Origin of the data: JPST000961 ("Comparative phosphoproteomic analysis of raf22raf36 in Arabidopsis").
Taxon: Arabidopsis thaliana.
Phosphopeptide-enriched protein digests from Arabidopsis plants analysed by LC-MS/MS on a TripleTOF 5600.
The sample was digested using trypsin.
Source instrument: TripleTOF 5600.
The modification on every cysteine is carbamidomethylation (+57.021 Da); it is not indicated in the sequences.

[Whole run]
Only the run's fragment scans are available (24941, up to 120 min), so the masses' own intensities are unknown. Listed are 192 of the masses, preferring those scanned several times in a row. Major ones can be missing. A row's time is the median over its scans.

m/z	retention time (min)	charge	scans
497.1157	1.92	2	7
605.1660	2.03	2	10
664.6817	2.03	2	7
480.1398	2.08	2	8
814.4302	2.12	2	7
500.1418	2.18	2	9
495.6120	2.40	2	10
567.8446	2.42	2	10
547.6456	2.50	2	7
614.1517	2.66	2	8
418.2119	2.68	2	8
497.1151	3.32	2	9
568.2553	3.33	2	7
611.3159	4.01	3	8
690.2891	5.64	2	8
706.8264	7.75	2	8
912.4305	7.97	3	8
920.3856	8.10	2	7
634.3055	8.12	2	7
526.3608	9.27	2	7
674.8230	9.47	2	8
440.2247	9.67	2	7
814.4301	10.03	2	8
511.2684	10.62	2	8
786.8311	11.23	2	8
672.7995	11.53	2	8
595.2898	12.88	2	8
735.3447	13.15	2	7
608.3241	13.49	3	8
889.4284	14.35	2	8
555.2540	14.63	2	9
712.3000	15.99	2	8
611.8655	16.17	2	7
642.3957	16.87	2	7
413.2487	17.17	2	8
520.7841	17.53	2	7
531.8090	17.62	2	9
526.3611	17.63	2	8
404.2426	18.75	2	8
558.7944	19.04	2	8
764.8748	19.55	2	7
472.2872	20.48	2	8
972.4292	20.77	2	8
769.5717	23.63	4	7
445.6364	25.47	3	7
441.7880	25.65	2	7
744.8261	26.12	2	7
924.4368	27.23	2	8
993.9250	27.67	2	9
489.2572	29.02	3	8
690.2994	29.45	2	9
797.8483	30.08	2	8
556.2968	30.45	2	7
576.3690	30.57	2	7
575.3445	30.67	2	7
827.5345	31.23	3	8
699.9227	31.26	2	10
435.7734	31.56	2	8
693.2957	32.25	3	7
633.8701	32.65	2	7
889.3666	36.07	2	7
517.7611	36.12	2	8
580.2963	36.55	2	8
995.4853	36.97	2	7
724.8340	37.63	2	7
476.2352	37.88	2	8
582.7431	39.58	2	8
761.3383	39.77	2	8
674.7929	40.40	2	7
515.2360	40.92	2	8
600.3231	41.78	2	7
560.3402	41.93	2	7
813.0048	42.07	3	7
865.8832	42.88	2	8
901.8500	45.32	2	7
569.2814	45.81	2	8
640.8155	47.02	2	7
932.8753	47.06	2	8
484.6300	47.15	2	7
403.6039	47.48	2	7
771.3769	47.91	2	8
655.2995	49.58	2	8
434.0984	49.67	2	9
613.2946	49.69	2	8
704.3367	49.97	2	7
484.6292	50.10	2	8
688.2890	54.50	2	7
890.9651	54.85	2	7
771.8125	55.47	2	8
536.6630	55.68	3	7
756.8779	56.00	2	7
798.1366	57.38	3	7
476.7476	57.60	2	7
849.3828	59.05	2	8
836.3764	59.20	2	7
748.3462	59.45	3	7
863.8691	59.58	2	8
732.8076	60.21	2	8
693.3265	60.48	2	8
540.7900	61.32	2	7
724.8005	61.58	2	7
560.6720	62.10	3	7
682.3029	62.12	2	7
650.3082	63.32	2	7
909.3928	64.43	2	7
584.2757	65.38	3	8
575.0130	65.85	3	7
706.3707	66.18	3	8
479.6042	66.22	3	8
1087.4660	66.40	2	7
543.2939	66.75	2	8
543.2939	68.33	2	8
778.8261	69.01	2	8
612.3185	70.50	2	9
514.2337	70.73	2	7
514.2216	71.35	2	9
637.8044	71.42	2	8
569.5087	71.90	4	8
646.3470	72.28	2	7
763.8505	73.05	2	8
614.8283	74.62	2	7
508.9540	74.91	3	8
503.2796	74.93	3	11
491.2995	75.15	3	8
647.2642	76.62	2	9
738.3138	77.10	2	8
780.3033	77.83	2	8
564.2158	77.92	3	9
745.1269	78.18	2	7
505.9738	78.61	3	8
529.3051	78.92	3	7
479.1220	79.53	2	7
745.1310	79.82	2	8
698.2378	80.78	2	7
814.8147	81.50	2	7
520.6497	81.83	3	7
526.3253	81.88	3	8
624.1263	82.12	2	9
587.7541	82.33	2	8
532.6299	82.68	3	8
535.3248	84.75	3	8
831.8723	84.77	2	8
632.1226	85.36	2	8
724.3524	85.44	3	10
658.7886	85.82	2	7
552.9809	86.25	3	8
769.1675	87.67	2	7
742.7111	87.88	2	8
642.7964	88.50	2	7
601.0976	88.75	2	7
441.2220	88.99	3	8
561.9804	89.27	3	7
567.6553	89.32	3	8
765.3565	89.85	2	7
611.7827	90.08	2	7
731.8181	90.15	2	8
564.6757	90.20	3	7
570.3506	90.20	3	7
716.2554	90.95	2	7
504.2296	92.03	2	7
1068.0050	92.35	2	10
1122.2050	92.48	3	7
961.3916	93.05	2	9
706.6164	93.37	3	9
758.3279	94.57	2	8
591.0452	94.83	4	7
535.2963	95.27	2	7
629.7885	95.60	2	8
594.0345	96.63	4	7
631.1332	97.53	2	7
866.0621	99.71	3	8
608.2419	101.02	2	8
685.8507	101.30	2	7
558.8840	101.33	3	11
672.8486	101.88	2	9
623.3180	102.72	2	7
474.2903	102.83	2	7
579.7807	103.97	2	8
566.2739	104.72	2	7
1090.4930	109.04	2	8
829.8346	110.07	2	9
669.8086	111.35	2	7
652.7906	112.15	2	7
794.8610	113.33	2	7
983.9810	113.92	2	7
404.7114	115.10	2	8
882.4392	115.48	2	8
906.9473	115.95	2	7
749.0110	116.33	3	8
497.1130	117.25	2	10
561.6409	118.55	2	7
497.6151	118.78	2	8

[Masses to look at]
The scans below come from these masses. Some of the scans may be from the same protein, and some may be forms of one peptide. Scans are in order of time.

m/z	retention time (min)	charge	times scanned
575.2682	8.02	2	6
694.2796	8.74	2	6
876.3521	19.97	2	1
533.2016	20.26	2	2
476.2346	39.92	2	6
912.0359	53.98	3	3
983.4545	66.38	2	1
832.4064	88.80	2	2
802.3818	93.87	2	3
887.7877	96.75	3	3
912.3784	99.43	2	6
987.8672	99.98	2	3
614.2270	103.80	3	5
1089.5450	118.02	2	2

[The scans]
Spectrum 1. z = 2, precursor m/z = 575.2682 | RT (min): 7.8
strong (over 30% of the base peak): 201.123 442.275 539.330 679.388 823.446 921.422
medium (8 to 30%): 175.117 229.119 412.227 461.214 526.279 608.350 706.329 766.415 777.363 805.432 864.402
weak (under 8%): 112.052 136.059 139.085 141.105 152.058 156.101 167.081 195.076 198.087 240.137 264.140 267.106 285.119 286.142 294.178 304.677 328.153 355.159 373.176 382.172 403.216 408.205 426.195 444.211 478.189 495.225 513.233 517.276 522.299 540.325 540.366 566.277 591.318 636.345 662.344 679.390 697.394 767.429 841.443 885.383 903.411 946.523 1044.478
Identified fragments: 175.117 y1; 442.275 y4; 539.330 y5; 706.329 y6; 777.363 y7; 864.402 y8; 921.422 y9; 461.214 y9²⁺; 229.119 b2; 286.142 b3; 373.176 b4; 444.211 b5; 522.299 y5-NH3; 608.350 y6-H3PO4; 304.677 y6-H3PO4²⁺; 679.388 y7-H3PO4; 766.415 y8-H3PO4; 823.446 y9-H3PO4; 903.411 y9-H2O; 412.227 y9-H3PO4²⁺; 355.159 b4-H2O; 426.195 b5-H2O; 513.233 b6-H3PO4; 201.123 a2; 526.279 parent-H3PO4²⁺
Best candidate: DLGSAS(+79.97)PPVAR
Probability correct: 99%
Not ruled out: none close

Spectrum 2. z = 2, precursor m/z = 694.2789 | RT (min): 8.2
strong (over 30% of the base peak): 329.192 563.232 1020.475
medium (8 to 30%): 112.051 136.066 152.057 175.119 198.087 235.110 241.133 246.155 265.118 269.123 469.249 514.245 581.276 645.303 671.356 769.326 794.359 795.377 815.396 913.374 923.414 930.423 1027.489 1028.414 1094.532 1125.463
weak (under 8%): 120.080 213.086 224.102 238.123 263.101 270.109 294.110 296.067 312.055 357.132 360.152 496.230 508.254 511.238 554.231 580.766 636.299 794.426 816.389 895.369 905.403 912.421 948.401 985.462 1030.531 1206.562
Identified fragments: 175.119 y1; 329.192 y3; 769.326 y7; 913.374 y9; 1028.414 y10; 1125.463 y11; 563.232 y11²⁺; 263.101 b2; 360.152 b3; 469.249 y5-H3PO4; 671.356 y7-H3PO4; 815.396 y9-H3PO4; 895.369 y9-H2O; 930.423 y10-H3PO4; 1027.489 y11-H3PO4; 514.245 y11-H3PO4²⁺; 554.231 y11-H2O²⁺; 235.110 a2; 645.303 parent-H3PO4²⁺; 213.086 PD internal; 270.109 PDG internal; 120.080 F immonium
Best candidate: DFPDGSTTAS(+79.97)PGR
Probability correct: 95%
Not ruled out: none close

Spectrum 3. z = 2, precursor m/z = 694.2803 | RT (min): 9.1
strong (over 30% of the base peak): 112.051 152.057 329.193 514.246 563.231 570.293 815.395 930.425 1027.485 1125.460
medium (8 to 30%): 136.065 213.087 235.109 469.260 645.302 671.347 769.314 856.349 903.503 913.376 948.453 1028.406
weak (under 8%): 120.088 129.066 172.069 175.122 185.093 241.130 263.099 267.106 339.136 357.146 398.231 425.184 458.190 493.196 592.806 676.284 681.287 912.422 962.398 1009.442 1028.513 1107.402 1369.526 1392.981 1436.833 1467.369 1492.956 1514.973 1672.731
The same precursor as scan 2. Shared peaks include that scan's b2, y1, y3, y7, y9, y10, y11 and y11²⁺.
Identified fragments: 175.122 y1; 329.193 y3; 769.314 y7; 856.349 y8; 913.376 y9; 1028.406 y10; 1125.460 y11; 563.231 y11²⁺; 263.099 b2; 469.260 y5-H3PO4; 570.293 y6-H3PO4; 671.347 y7-H3PO4; 815.395 y9-H3PO4; 930.425 y10-H3PO4; 1027.485 y11-H3PO4; 514.246 y11-H3PO4²⁺; 235.109 a2; 645.302 parent-H3PO4²⁺; 185.093 PD-CO internal; 213.087 PD internal; 458.190 PDGST internal
Best candidate: DFPDGSTTAS(+79.97)PGR
Probability correct: 98%
Not ruled out: none close

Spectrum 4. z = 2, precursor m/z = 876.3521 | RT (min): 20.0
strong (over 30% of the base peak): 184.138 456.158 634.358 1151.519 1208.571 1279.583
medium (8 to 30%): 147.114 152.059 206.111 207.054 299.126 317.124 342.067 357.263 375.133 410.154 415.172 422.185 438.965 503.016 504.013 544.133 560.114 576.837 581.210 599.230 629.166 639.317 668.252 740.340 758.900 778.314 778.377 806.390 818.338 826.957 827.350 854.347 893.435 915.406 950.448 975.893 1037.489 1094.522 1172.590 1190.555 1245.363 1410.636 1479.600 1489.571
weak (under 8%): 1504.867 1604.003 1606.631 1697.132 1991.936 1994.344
Identified fragments: 147.114 y1; 634.358 y6; 806.390 y8; 893.435 y9; 950.448 y10; 1037.489 y11; 1094.522 y12; 1151.519 y13; 1208.571 y14; 1279.583 y15; 1410.636 y16; 342.067 b3; 1190.555 y14-H2O; 740.340 y17-H2O²⁺; 375.133 b4-H3PO4; 827.350 parent-H3PO4²⁺
Best candidate: S(+79.97)SSMAGGGSGSGDYGGPIK
Probability correct: 45%
Not ruled out: SS(+79.97)SMAGGGSGSGDYGGPIK 35%; SSS(+79.97)MAGGGSGSGDYGGPIK 20%
The peaks do not settle the modification site.

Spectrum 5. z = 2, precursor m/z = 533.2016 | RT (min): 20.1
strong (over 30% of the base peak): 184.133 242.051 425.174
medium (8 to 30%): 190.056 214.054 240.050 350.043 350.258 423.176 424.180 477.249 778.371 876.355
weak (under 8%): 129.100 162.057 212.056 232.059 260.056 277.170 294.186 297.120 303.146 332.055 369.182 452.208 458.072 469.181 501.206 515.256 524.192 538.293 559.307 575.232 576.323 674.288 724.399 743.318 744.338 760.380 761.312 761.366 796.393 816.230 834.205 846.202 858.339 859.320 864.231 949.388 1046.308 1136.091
Identified fragments: 294.186 y2; 575.232 y4; 674.288 y5; 761.312 y6; 876.355 y7; 190.056 b1; 477.249 y4-H3PO4; 576.323 y5-H3PO4; 743.318 y6-H2O; 778.371 y7-H3PO4; 858.339 y7-H2O; 859.320 y7-NH3; 162.057 a1; 501.206 parent-CH4SO²⁺; 524.192 parent-H2O²⁺
Best candidate: (+42.01)-M(+15.99)DSVNS(+79.97)FK
Probability correct: 99%
Not ruled out: none close

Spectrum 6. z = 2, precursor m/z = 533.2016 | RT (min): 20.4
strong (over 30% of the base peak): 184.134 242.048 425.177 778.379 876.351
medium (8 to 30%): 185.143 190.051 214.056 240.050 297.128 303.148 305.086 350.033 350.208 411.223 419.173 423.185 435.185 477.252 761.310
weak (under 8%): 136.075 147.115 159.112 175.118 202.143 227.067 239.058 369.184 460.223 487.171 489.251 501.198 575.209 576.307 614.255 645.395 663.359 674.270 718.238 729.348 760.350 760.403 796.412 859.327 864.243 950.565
Same precursor as scan 5 and at about the same time. Shared peaks include scan 5's b1, y6 and y7.
Identified fragments: 147.115 y1; 761.310 y6; 876.351 y7; 190.051 b1; 305.086 b2; 477.252 y4-H3PO4; 576.307 y5-H3PO4; 663.359 y6-H3PO4; 778.379 y7-H3PO4; 859.327 y7-NH3
Best candidate: (+42.01)-M(+15.99)DSVNS(+79.97)FK
Probability correct: 80%
Not ruled out: none close

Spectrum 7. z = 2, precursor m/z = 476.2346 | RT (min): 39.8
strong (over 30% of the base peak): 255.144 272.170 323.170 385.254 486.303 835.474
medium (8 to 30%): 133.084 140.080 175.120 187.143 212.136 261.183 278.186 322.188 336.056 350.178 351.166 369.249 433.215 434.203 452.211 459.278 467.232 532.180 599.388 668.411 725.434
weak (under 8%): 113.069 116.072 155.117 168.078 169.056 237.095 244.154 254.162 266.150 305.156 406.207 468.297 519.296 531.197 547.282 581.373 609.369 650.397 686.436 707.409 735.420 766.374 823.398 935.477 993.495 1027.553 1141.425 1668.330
Identified fragments: 175.120 y1; 272.170 y2; 385.254 y3; 486.303 y4; 599.388 y5; 766.374 y6; 823.398 y7; 254.162 y2-H2O; 255.144 y2-NH3; 468.297 y4-H2O; 581.373 y5-H2O; 668.411 y6-H3PO4; 725.434 y7-H3PO4; 168.078 b2-H2O; 336.056 b3-NH3; 467.232 parent-H2O²⁺
Best candidate: QGS(+79.97)LTLPR
Probability correct: 99%
Not ruled out: none close

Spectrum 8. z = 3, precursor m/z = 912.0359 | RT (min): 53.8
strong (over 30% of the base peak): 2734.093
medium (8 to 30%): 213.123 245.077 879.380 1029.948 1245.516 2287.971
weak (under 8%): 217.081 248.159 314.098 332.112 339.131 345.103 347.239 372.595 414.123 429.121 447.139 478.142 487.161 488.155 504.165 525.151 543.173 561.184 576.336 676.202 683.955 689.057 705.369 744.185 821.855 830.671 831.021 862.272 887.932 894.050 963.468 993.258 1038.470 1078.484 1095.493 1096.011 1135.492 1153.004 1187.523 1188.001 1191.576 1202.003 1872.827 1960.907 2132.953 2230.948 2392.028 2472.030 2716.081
Identified fragments: 248.159 y2; 576.336 y5; 705.369 y6; 963.468 y8; 1078.484 y9; 1191.576 y10; 821.855 y13²⁺; 1872.827 y15; 1029.948 y17²⁺; 2230.948 y19; 2287.971 y20; 1202.003 y21²⁺; 1245.516 y22²⁺; 245.077 b2; 332.112 b3; 447.139 b4; 504.165 b5; 561.184 b6; 676.202 b7; 862.272 b9; 887.932 y15-H3PO4²⁺; 1960.907 y17-H3PO4; 1038.470 y18-H3PO4²⁺; 2132.953 y19-H3PO4; 1095.493 y20-H3PO4²⁺; 1135.492 y20-H2O²⁺; 1153.004 y21-H3PO4²⁺; 2392.028 y22-H3PO4; 2472.030 y22-H2O; 314.098 b3-H2O; 429.121 b4-H2O; 543.173 b6-H2O; 217.081 a2; 879.380 parent-H3PO4³⁺; 2734.093 parent; 345.103 DGGD internal
Best candidate: DESDGGDGETES(+79.97)QRLDEEEQTVTK
Probability correct: 55%
Not ruled out: DESDGGDGET(+79.97)ESQRLDEEEQTVTK 45%
The peaks do not settle the modification site.

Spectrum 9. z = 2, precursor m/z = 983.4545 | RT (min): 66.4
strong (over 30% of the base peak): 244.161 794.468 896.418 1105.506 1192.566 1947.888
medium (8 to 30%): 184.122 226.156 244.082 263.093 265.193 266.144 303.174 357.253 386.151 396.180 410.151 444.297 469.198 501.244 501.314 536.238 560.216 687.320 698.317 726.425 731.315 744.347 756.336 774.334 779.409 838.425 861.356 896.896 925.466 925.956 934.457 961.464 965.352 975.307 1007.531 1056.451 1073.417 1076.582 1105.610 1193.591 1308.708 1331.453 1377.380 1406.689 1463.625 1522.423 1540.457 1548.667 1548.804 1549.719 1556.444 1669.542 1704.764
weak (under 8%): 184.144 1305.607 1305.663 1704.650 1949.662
Identified fragments: 357.253 y3; 794.468 y8; 961.464 y9; 1192.566 y12; 1305.663 y13; 1406.689 y14; 896.418 y17²⁺; 560.216 b5; 774.334 b7; 226.156 y2-H2O; 1308.708 y14-H3PO4; 1549.719 y15-NH3; 756.336 b7-H2O; 934.457 parent-H3PO4²⁺; 386.151 PQC internal
Best candidate: SSPQCTLSGSS(+79.97)PPVGSLPK
Probability correct: 70%
Not ruled out: SSPQCTLSGS(+79.97)SPPVGSLPK 5%; SSPQCTLS(+79.97)GSSPPVGSLPK 5%
The peaks do not settle the modification site.

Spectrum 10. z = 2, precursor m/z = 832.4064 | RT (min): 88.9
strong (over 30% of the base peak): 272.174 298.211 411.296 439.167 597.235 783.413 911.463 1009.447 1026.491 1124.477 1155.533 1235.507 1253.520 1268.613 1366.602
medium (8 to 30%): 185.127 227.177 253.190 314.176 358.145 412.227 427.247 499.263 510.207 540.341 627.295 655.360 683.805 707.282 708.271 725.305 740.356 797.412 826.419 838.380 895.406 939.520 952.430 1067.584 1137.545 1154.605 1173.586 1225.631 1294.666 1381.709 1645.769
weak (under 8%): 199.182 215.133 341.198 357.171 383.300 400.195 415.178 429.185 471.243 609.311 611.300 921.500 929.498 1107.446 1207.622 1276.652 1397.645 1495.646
Identified fragments: 272.174 y2; 439.167 y3; 510.207 y4; 597.235 y5; 725.305 y6; 838.380 y7; 895.406 y8; 952.430 y9; 1009.447 y10; 1124.477 y11; 1253.520 y12; 1366.602 y13; 683.805 y13²⁺; 740.356 y14²⁺; 185.127 b2; 298.211 b3; 411.296 b4; 540.341 b5; 655.360 b6; 826.419 b9; 939.520 b10; 1067.584 b11; 1154.605 b12; 1225.631 b13; 341.198 y3-H3PO4; 412.227 y4-H3PO4; 499.263 y5-H3PO4; 707.282 y6-H2O; 708.271 y6-NH3; 797.412 y8-H3PO4; 911.463 y10-H3PO4; 1026.491 y11-H3PO4; 1107.446 y11-NH3; 1155.533 y12-H3PO4; 1235.507 y12-H2O; 1268.613 y13-H3PO4; 1381.709 y14-H3PO4; 921.500 b10-H2O; 1207.622 b13-H2O; 1294.666 b14-H3PO4; 383.300 a4; 783.413 parent-H3PO4²⁺; 199.182 LL-CO internal; 227.177 LL internal; 471.243 LIED internal
Best candidate: ALLIEDGGGLQSAS(+79.97)PR
Probability correct: 99%
Not ruled out: none close

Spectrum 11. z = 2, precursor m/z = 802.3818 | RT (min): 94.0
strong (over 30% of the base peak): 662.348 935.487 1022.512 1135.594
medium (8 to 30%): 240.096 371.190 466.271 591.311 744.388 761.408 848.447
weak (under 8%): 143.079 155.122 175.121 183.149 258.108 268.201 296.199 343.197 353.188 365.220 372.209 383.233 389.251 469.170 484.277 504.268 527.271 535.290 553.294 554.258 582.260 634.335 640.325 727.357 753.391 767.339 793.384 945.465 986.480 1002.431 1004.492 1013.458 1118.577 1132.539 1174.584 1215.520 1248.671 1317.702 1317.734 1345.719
Identified fragments: 175.121 y1; 389.251 y3; 504.268 y4; 591.311 y5; 662.348 y6; 761.408 y7; 848.447 y8; 935.487 y9; 1022.512 y10; 1135.594 y11; 1248.671 y12; 469.170 b4; 582.260 b5; 1013.458 b10; 1215.520 b12; 744.388 y7-NH3; 372.209 y7-H2O²⁺; 1004.492 y10-H2O; 1118.577 y11-NH3; 1317.702 y13-H3PO4; 258.108 b3-H3PO4; 371.190 b4-H3PO4; 484.277 b5-H3PO4; 554.258 a5; 753.391 parent-H3PO4²⁺; 793.384 parent-H2O²⁺
Best candidate: TSS(+79.97)LLSSSVASDTLR
Probability correct: 45%
Not ruled out: TS(+79.97)SLLSSSVASDTLR 30%; T(+79.97)SSLLSSSVASDTLR 25%
The peaks do not settle the modification site.

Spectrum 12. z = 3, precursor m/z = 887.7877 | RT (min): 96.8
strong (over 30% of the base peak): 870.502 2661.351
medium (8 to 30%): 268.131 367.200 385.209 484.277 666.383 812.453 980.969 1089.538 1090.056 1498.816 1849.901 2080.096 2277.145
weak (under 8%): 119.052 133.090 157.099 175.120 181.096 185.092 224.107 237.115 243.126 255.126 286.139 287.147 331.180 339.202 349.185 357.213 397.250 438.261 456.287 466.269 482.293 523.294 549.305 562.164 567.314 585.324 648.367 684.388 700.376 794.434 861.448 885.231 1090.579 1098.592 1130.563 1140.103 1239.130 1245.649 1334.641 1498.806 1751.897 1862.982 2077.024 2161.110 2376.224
Identified fragments: 175.120 y1; 700.376 y7; 1098.592 y11; 1245.649 y12; 1498.816 y14; 1849.901 y17; 2077.024 y19; 1089.538 y20²⁺; 2277.145 y21; 2376.224 y22; 1239.130 y23²⁺; 185.092 b2; 286.139 b3; 385.209 b4; 484.277 b5; 585.324 b6; 684.388 b7; 812.453 b8; 243.126 y5-NH3²⁺; 980.969 y18-NH3²⁺; 2080.096 y20-H3PO4; 1130.563 y21-NH3²⁺; 268.131 b3-H2O; 367.200 b4-H2O; 466.269 b5-H2O; 567.314 b6-H2O; 666.383 b7-H2O; 794.434 b8-H2O; 157.099 a2; 357.213 a4; 2661.351 parent
Best candidate: SPTVVTVQPSS(+79.97)PRFPISTPTAGAQR
Probability correct: 75%
Not ruled out: SPTVVTVQPS(+79.97)SPRFPISTPTAGAQR 20%
The peaks do not settle the modification site.

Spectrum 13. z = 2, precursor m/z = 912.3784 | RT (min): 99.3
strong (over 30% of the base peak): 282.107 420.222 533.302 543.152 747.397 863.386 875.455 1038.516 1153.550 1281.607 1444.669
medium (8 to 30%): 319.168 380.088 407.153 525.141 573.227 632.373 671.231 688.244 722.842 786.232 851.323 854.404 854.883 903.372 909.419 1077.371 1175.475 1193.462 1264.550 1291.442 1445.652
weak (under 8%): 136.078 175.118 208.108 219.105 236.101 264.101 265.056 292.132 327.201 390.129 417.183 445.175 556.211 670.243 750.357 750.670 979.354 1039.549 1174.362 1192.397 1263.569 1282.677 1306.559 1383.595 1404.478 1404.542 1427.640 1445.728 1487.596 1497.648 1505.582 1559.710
Identified fragments: 175.118 y1; 319.168 y3; 420.222 y4; 533.302 y5; 632.373 y6; 747.397 y7; 875.455 y8; 1038.516 y9; 1153.550 y10; 1281.607 y11; 1444.669 y12; 722.842 y12²⁺; 1559.710 y13; 265.056 b2; 380.088 b3; 543.152 b4; 786.232 b6; 1077.371 b8; 1192.397 b9; 1291.442 b10; 1404.542 b11; 1505.582 b12; 1427.640 y12-NH3; 282.107 b3-H3PO4; 445.175 b4-H3PO4; 525.141 b4-H2O; 573.227 b5-H3PO4; 688.244 b6-H3PO4; 851.323 b7-H3PO4; 1174.362 b9-H2O; 1193.462 b10-H3PO4; 1306.559 b11-H3PO4; 1487.596 b12-H2O; 863.386 parent-H3PO4²⁺; 903.372 parent-H2O²⁺; 292.132 YQ internal; 407.153 DYQ internal; 136.078 Y immonium
Best candidate: S(+79.97)PDYQDYQDVITGSR
Probability correct: 99%
Not ruled out: none close

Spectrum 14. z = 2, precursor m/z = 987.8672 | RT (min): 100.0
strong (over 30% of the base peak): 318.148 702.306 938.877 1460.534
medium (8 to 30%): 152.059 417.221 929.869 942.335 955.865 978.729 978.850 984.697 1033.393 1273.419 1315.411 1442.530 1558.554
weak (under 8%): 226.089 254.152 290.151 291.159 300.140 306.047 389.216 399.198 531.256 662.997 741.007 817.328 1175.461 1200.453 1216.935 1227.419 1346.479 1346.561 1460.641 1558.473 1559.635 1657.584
Identified fragments: 399.198 y3; 702.306 y6; 817.328 y7; 1033.393 y9; 1315.411 y11; 1657.584 y14; 318.148 b3; 417.221 b4; 531.256 b5; 942.335 b8; 1273.419 b11; 1346.479 y12-H3PO4; 1460.534 y13-H3PO4; 1559.635 y14-H3PO4; 254.152 b3-CH4SO; 300.140 b3-H2O; 1175.461 b11-H3PO4; 1558.554 b14-H2O; 290.151 a3; 938.877 parent-H3PO4²⁺; 955.865 parent-CH4SO²⁺; 978.850 parent-H2O²⁺
Best candidate: M(+15.99)GLVNES(+79.97)DSEDSSEHDK
Probability correct: 95%
Not ruled out: none close

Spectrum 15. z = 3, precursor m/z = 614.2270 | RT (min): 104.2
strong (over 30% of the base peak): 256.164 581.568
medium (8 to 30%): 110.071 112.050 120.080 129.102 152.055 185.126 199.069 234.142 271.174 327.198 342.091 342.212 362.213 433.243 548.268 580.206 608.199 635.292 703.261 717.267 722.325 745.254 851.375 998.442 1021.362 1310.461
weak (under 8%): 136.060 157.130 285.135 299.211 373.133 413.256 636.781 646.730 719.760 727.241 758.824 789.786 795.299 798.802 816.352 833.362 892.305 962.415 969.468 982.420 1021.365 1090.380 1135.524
Identified fragments: 234.142 y2; 433.243 y5; 548.268 y6; 635.292 y7; 722.325 y8; 851.375 y9; 998.442 y10; 636.781 y12²⁺; 758.824 y14²⁺; 129.102 y1-H2O; 833.362 y9-H2O; 342.091 b3-H3PO4; 608.199 b5-H3PO4; 745.254 b6-H3PO4; 373.133 b6-H3PO4²⁺; 892.305 b7-H3PO4; 1021.365 b8-H3PO4; 1310.461 b11-H3PO4; 719.760 b13-H3PO4²⁺; 798.802 b15-H3PO4²⁺; 581.568 parent-H3PO4³⁺; 285.135 HF internal; 110.071 H immonium; 120.080 F immonium
Best candidate: (+42.01)-S(+79.97)DDEHHFESSDAGASK
Probability correct: 99%
Not ruled out: none close

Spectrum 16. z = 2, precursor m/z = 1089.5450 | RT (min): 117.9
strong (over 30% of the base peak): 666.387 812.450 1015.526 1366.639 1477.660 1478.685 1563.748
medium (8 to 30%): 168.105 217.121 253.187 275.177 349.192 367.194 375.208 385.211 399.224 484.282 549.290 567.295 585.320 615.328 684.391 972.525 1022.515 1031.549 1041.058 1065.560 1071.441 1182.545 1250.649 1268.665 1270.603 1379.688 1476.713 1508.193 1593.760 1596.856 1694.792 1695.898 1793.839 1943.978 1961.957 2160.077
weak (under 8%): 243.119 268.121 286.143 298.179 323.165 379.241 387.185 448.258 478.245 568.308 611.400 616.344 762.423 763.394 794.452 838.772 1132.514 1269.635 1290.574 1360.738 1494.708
Identified fragments: 217.121 y2; 615.328 y6; 1182.545 y10; 1366.639 y12; 1494.708 y13; 1593.760 y14; 1694.792 y15; 286.143 b3; 385.211 b4; 484.282 b5; 585.320 b6; 684.391 b7; 812.450 b8; 1563.748 b14; 1961.957 b18; 387.185 y4-H2O; 1268.665 y12-H3PO4; 1476.713 y13-H2O; 1477.660 y13-NH3; 1596.856 y15-H3PO4; 1695.898 y16-H3PO4; 367.194 b4-H2O; 666.387 b7-H2O; 794.452 b8-H2O; 1065.560 b11-H3PO4; 1943.978 b18-H2O; 399.224 PIST internal
Best candidate: SPTVVTVQPSS(+79.97)PRFPISTPT
Probability correct: 90%
Not ruled out: SPTVVTVQPS(+79.97)SPRFPISTPT 5%
The peaks do not settle the modification site.

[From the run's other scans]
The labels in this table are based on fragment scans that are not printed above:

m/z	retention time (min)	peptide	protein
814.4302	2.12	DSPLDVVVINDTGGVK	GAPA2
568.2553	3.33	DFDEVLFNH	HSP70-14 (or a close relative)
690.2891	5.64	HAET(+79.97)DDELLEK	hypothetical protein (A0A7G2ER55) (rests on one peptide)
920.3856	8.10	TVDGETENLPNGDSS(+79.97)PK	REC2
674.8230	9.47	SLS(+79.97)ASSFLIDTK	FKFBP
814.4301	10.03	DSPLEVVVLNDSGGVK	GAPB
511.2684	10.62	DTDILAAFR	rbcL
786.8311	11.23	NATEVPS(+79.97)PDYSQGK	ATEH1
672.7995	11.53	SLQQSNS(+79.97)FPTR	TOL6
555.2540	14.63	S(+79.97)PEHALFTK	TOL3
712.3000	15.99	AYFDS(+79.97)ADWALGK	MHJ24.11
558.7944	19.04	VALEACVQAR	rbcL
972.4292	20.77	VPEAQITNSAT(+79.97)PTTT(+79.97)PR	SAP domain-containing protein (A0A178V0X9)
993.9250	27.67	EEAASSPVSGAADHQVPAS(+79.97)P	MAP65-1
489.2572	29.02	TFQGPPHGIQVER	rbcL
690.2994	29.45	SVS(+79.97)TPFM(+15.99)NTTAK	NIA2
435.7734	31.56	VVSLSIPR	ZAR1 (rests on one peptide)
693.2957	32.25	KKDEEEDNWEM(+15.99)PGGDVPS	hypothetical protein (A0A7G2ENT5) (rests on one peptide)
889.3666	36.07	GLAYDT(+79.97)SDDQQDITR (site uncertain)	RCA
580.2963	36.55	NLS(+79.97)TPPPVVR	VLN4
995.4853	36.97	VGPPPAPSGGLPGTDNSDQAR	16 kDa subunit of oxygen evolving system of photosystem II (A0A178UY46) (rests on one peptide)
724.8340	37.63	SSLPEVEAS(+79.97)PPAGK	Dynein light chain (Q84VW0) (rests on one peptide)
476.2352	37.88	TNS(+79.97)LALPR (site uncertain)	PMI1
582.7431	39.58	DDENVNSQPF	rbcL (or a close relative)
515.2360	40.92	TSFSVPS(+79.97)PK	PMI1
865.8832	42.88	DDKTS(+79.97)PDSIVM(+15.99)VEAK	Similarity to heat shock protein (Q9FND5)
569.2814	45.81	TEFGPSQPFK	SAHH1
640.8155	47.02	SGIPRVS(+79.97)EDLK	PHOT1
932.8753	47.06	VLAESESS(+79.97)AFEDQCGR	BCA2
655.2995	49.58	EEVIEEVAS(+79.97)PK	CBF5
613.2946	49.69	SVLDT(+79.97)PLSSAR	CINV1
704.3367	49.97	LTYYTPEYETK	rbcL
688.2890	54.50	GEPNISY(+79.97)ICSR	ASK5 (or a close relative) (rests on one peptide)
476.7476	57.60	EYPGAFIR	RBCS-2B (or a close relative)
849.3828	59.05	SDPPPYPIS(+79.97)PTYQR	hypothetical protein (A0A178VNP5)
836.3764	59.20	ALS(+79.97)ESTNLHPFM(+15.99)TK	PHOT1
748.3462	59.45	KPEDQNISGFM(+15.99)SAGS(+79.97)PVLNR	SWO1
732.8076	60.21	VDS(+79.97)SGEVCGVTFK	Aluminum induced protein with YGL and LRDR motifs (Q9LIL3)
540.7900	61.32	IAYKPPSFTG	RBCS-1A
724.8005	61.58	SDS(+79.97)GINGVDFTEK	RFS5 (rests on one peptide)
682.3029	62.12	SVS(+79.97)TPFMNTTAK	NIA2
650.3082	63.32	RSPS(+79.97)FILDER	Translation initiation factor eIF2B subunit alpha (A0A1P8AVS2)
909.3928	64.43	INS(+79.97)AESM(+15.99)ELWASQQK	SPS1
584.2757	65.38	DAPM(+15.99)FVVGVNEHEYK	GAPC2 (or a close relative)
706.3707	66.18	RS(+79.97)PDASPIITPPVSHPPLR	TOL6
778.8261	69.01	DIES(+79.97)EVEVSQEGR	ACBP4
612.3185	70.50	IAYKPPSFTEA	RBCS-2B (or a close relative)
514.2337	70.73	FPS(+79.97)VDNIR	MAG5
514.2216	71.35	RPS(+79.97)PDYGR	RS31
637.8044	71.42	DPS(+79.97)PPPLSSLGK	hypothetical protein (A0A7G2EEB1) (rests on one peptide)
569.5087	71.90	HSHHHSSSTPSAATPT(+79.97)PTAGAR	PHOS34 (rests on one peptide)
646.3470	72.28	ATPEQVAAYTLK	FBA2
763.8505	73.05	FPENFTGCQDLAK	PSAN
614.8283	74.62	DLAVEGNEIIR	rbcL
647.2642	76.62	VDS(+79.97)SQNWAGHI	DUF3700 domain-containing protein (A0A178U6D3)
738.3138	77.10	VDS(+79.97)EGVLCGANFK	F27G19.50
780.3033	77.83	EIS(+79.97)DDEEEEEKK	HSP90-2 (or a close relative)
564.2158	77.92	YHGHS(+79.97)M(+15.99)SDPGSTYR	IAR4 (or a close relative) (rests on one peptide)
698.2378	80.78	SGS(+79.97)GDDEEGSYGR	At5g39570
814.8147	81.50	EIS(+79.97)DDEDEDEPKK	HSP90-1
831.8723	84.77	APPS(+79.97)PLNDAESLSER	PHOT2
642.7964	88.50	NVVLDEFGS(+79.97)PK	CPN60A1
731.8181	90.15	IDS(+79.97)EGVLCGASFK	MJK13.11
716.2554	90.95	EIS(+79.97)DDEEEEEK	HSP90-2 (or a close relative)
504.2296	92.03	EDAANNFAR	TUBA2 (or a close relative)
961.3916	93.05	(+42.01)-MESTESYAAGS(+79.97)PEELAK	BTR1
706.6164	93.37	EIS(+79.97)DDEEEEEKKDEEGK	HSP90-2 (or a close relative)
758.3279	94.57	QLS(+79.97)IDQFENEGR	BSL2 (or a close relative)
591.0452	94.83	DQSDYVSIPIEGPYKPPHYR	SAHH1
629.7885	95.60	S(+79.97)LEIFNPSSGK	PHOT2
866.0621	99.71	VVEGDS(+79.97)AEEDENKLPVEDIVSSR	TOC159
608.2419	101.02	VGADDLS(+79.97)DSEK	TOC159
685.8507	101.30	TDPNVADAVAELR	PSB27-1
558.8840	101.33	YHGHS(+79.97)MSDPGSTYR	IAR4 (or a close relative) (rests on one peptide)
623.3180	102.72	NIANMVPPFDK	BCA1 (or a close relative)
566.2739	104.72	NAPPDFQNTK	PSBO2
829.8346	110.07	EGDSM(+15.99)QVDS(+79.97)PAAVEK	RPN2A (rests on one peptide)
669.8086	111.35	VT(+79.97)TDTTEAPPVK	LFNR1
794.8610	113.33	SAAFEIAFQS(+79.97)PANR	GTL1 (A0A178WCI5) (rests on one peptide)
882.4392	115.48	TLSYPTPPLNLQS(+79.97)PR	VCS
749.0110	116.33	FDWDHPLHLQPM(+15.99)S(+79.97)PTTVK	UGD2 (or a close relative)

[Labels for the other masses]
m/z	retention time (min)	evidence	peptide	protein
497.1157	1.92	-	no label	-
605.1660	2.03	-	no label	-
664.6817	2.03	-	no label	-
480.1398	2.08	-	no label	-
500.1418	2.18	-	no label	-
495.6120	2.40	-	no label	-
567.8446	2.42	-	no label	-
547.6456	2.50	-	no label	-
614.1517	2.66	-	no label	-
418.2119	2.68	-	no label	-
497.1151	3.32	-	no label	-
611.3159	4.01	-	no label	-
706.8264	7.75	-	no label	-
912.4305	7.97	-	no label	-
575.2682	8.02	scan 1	DLGSAS(+79.97)PPVAR	NIG (A0A178V2M7)
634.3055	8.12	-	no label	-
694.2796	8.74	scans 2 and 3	DFPDGSTTAS(+79.97)PGR	Translation initiation factor eIF2B subunit delta (A0A654G655)
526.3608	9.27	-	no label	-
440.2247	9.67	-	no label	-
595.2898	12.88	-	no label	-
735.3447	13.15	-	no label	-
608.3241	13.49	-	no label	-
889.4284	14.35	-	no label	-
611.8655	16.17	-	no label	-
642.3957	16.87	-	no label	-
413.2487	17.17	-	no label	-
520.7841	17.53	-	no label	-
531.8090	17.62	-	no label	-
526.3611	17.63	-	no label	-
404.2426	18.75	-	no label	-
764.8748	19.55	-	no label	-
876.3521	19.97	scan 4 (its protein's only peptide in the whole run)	S(+79.97)SSMAGGGSGSGDYGGPIK (site uncertain)	hypothetical protein (A0A7G2F9Q3) (rests on one peptide)
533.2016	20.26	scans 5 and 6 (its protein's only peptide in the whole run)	(+42.01)-M(+15.99)DSVNS(+79.97)FK	PME1 (rests on one peptide)
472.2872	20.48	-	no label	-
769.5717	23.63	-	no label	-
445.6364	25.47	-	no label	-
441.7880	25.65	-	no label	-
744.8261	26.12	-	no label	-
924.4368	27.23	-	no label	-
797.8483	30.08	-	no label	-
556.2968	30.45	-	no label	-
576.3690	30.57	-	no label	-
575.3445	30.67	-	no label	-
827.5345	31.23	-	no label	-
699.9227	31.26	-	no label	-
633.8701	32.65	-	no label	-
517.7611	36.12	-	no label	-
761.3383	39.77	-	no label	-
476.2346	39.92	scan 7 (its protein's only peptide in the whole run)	QGS(+79.97)LTLPR	DPBF3 (or a close relative) (rests on one peptide)
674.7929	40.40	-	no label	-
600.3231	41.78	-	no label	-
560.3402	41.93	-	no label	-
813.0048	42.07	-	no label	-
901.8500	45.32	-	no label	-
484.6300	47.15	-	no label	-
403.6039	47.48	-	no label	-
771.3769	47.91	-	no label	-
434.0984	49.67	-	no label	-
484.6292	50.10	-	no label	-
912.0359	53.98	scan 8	DESDGGDGETES(+79.97)QRLDEEEQTVTK (site uncertain)	PMI1
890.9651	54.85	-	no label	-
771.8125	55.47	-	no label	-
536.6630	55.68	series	probably an ethoxylated polymer, one of a series with steps of C2H4O	-
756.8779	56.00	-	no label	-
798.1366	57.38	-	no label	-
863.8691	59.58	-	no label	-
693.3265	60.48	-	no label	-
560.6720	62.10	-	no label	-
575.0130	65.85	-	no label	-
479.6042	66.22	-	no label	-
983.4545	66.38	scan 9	SSPQCTLSGSS(+79.97)PPVGSLPK (site uncertain)	LARP1A
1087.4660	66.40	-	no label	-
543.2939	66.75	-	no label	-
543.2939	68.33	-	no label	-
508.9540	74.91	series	probably an ethoxylated polymer, one of a series with steps of C2H4O	-
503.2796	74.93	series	probably an ethoxylated polymer, one of a series with steps of C2H4O	-
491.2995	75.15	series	probably an ethoxylated polymer, one of a series with steps of C2H4O	-
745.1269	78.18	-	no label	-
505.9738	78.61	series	probably an ethoxylated polymer, one of a series with steps of C2H4O	-
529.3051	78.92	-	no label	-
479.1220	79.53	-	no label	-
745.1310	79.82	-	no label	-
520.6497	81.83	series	probably an ethoxylated polymer, one of a series with steps of C2H4O	-
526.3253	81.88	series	probably an ethoxylated polymer, one of a series with steps of C2H4O	-
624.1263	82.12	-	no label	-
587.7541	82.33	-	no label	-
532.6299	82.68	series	probably an ethoxylated polymer, one of a series with steps of C2H4O	-
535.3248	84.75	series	probably an ethoxylated polymer, one of a series with steps of C2H4O	-
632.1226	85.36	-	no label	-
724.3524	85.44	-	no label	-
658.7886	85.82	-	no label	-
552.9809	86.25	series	probably an ethoxylated polymer, one of a series with steps of C2H4O	-
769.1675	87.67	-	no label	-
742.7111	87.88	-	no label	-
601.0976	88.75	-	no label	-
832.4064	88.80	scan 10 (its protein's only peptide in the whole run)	ALLIEDGGGLQSAS(+79.97)PR	RWA2 (rests on one peptide)
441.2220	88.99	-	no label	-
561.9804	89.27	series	probably an ethoxylated polymer, one of a series with steps of C2H4O	-
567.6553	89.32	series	probably an ethoxylated polymer, one of a series with steps of C2H4O	-
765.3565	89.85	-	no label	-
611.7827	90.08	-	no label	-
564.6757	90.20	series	probably an ethoxylated polymer, one of a series with steps of C2H4O	-
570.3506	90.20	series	probably an ethoxylated polymer, one of a series with steps of C2H4O	-
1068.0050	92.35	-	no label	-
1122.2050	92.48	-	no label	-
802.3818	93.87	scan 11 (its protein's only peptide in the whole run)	TSS(+79.97)LLSSSVASDTLR (site uncertain)	NOT10 (rests on one peptide)
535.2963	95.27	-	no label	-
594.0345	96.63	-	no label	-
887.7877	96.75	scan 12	SPTVVTVQPSS(+79.97)PRFPISTPTAGAQR (site uncertain)	hypothetical protein (A0A7G2DQ29)
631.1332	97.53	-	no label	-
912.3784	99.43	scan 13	S(+79.97)PDYQDYQDVITGSR	MYN8.5
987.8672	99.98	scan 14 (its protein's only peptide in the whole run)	M(+15.99)GLVNES(+79.97)DSEDSSEHDK	hypothetical protein (A0A7G2EZJ7) (rests on one peptide)
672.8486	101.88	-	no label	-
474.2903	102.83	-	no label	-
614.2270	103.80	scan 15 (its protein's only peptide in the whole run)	(+42.01)-S(+79.97)DDEHHFESSDAGASK	ELF5A-3 (rests on one peptide)
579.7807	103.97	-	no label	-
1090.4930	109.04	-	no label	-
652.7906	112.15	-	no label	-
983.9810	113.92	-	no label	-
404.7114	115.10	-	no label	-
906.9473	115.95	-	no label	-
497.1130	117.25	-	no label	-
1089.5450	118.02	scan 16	SPTVVTVQPSS(+79.97)PRFPISTPT (site uncertain)	hypothetical protein (A0A7G2DQ29)
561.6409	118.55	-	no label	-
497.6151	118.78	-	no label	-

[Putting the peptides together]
- Scans 12 and 16: 2 peptides of hypothetical protein (AT9943_LOCUS960, A0A7G2DQ29). These scans cover residues 330-354 of its 558 residues.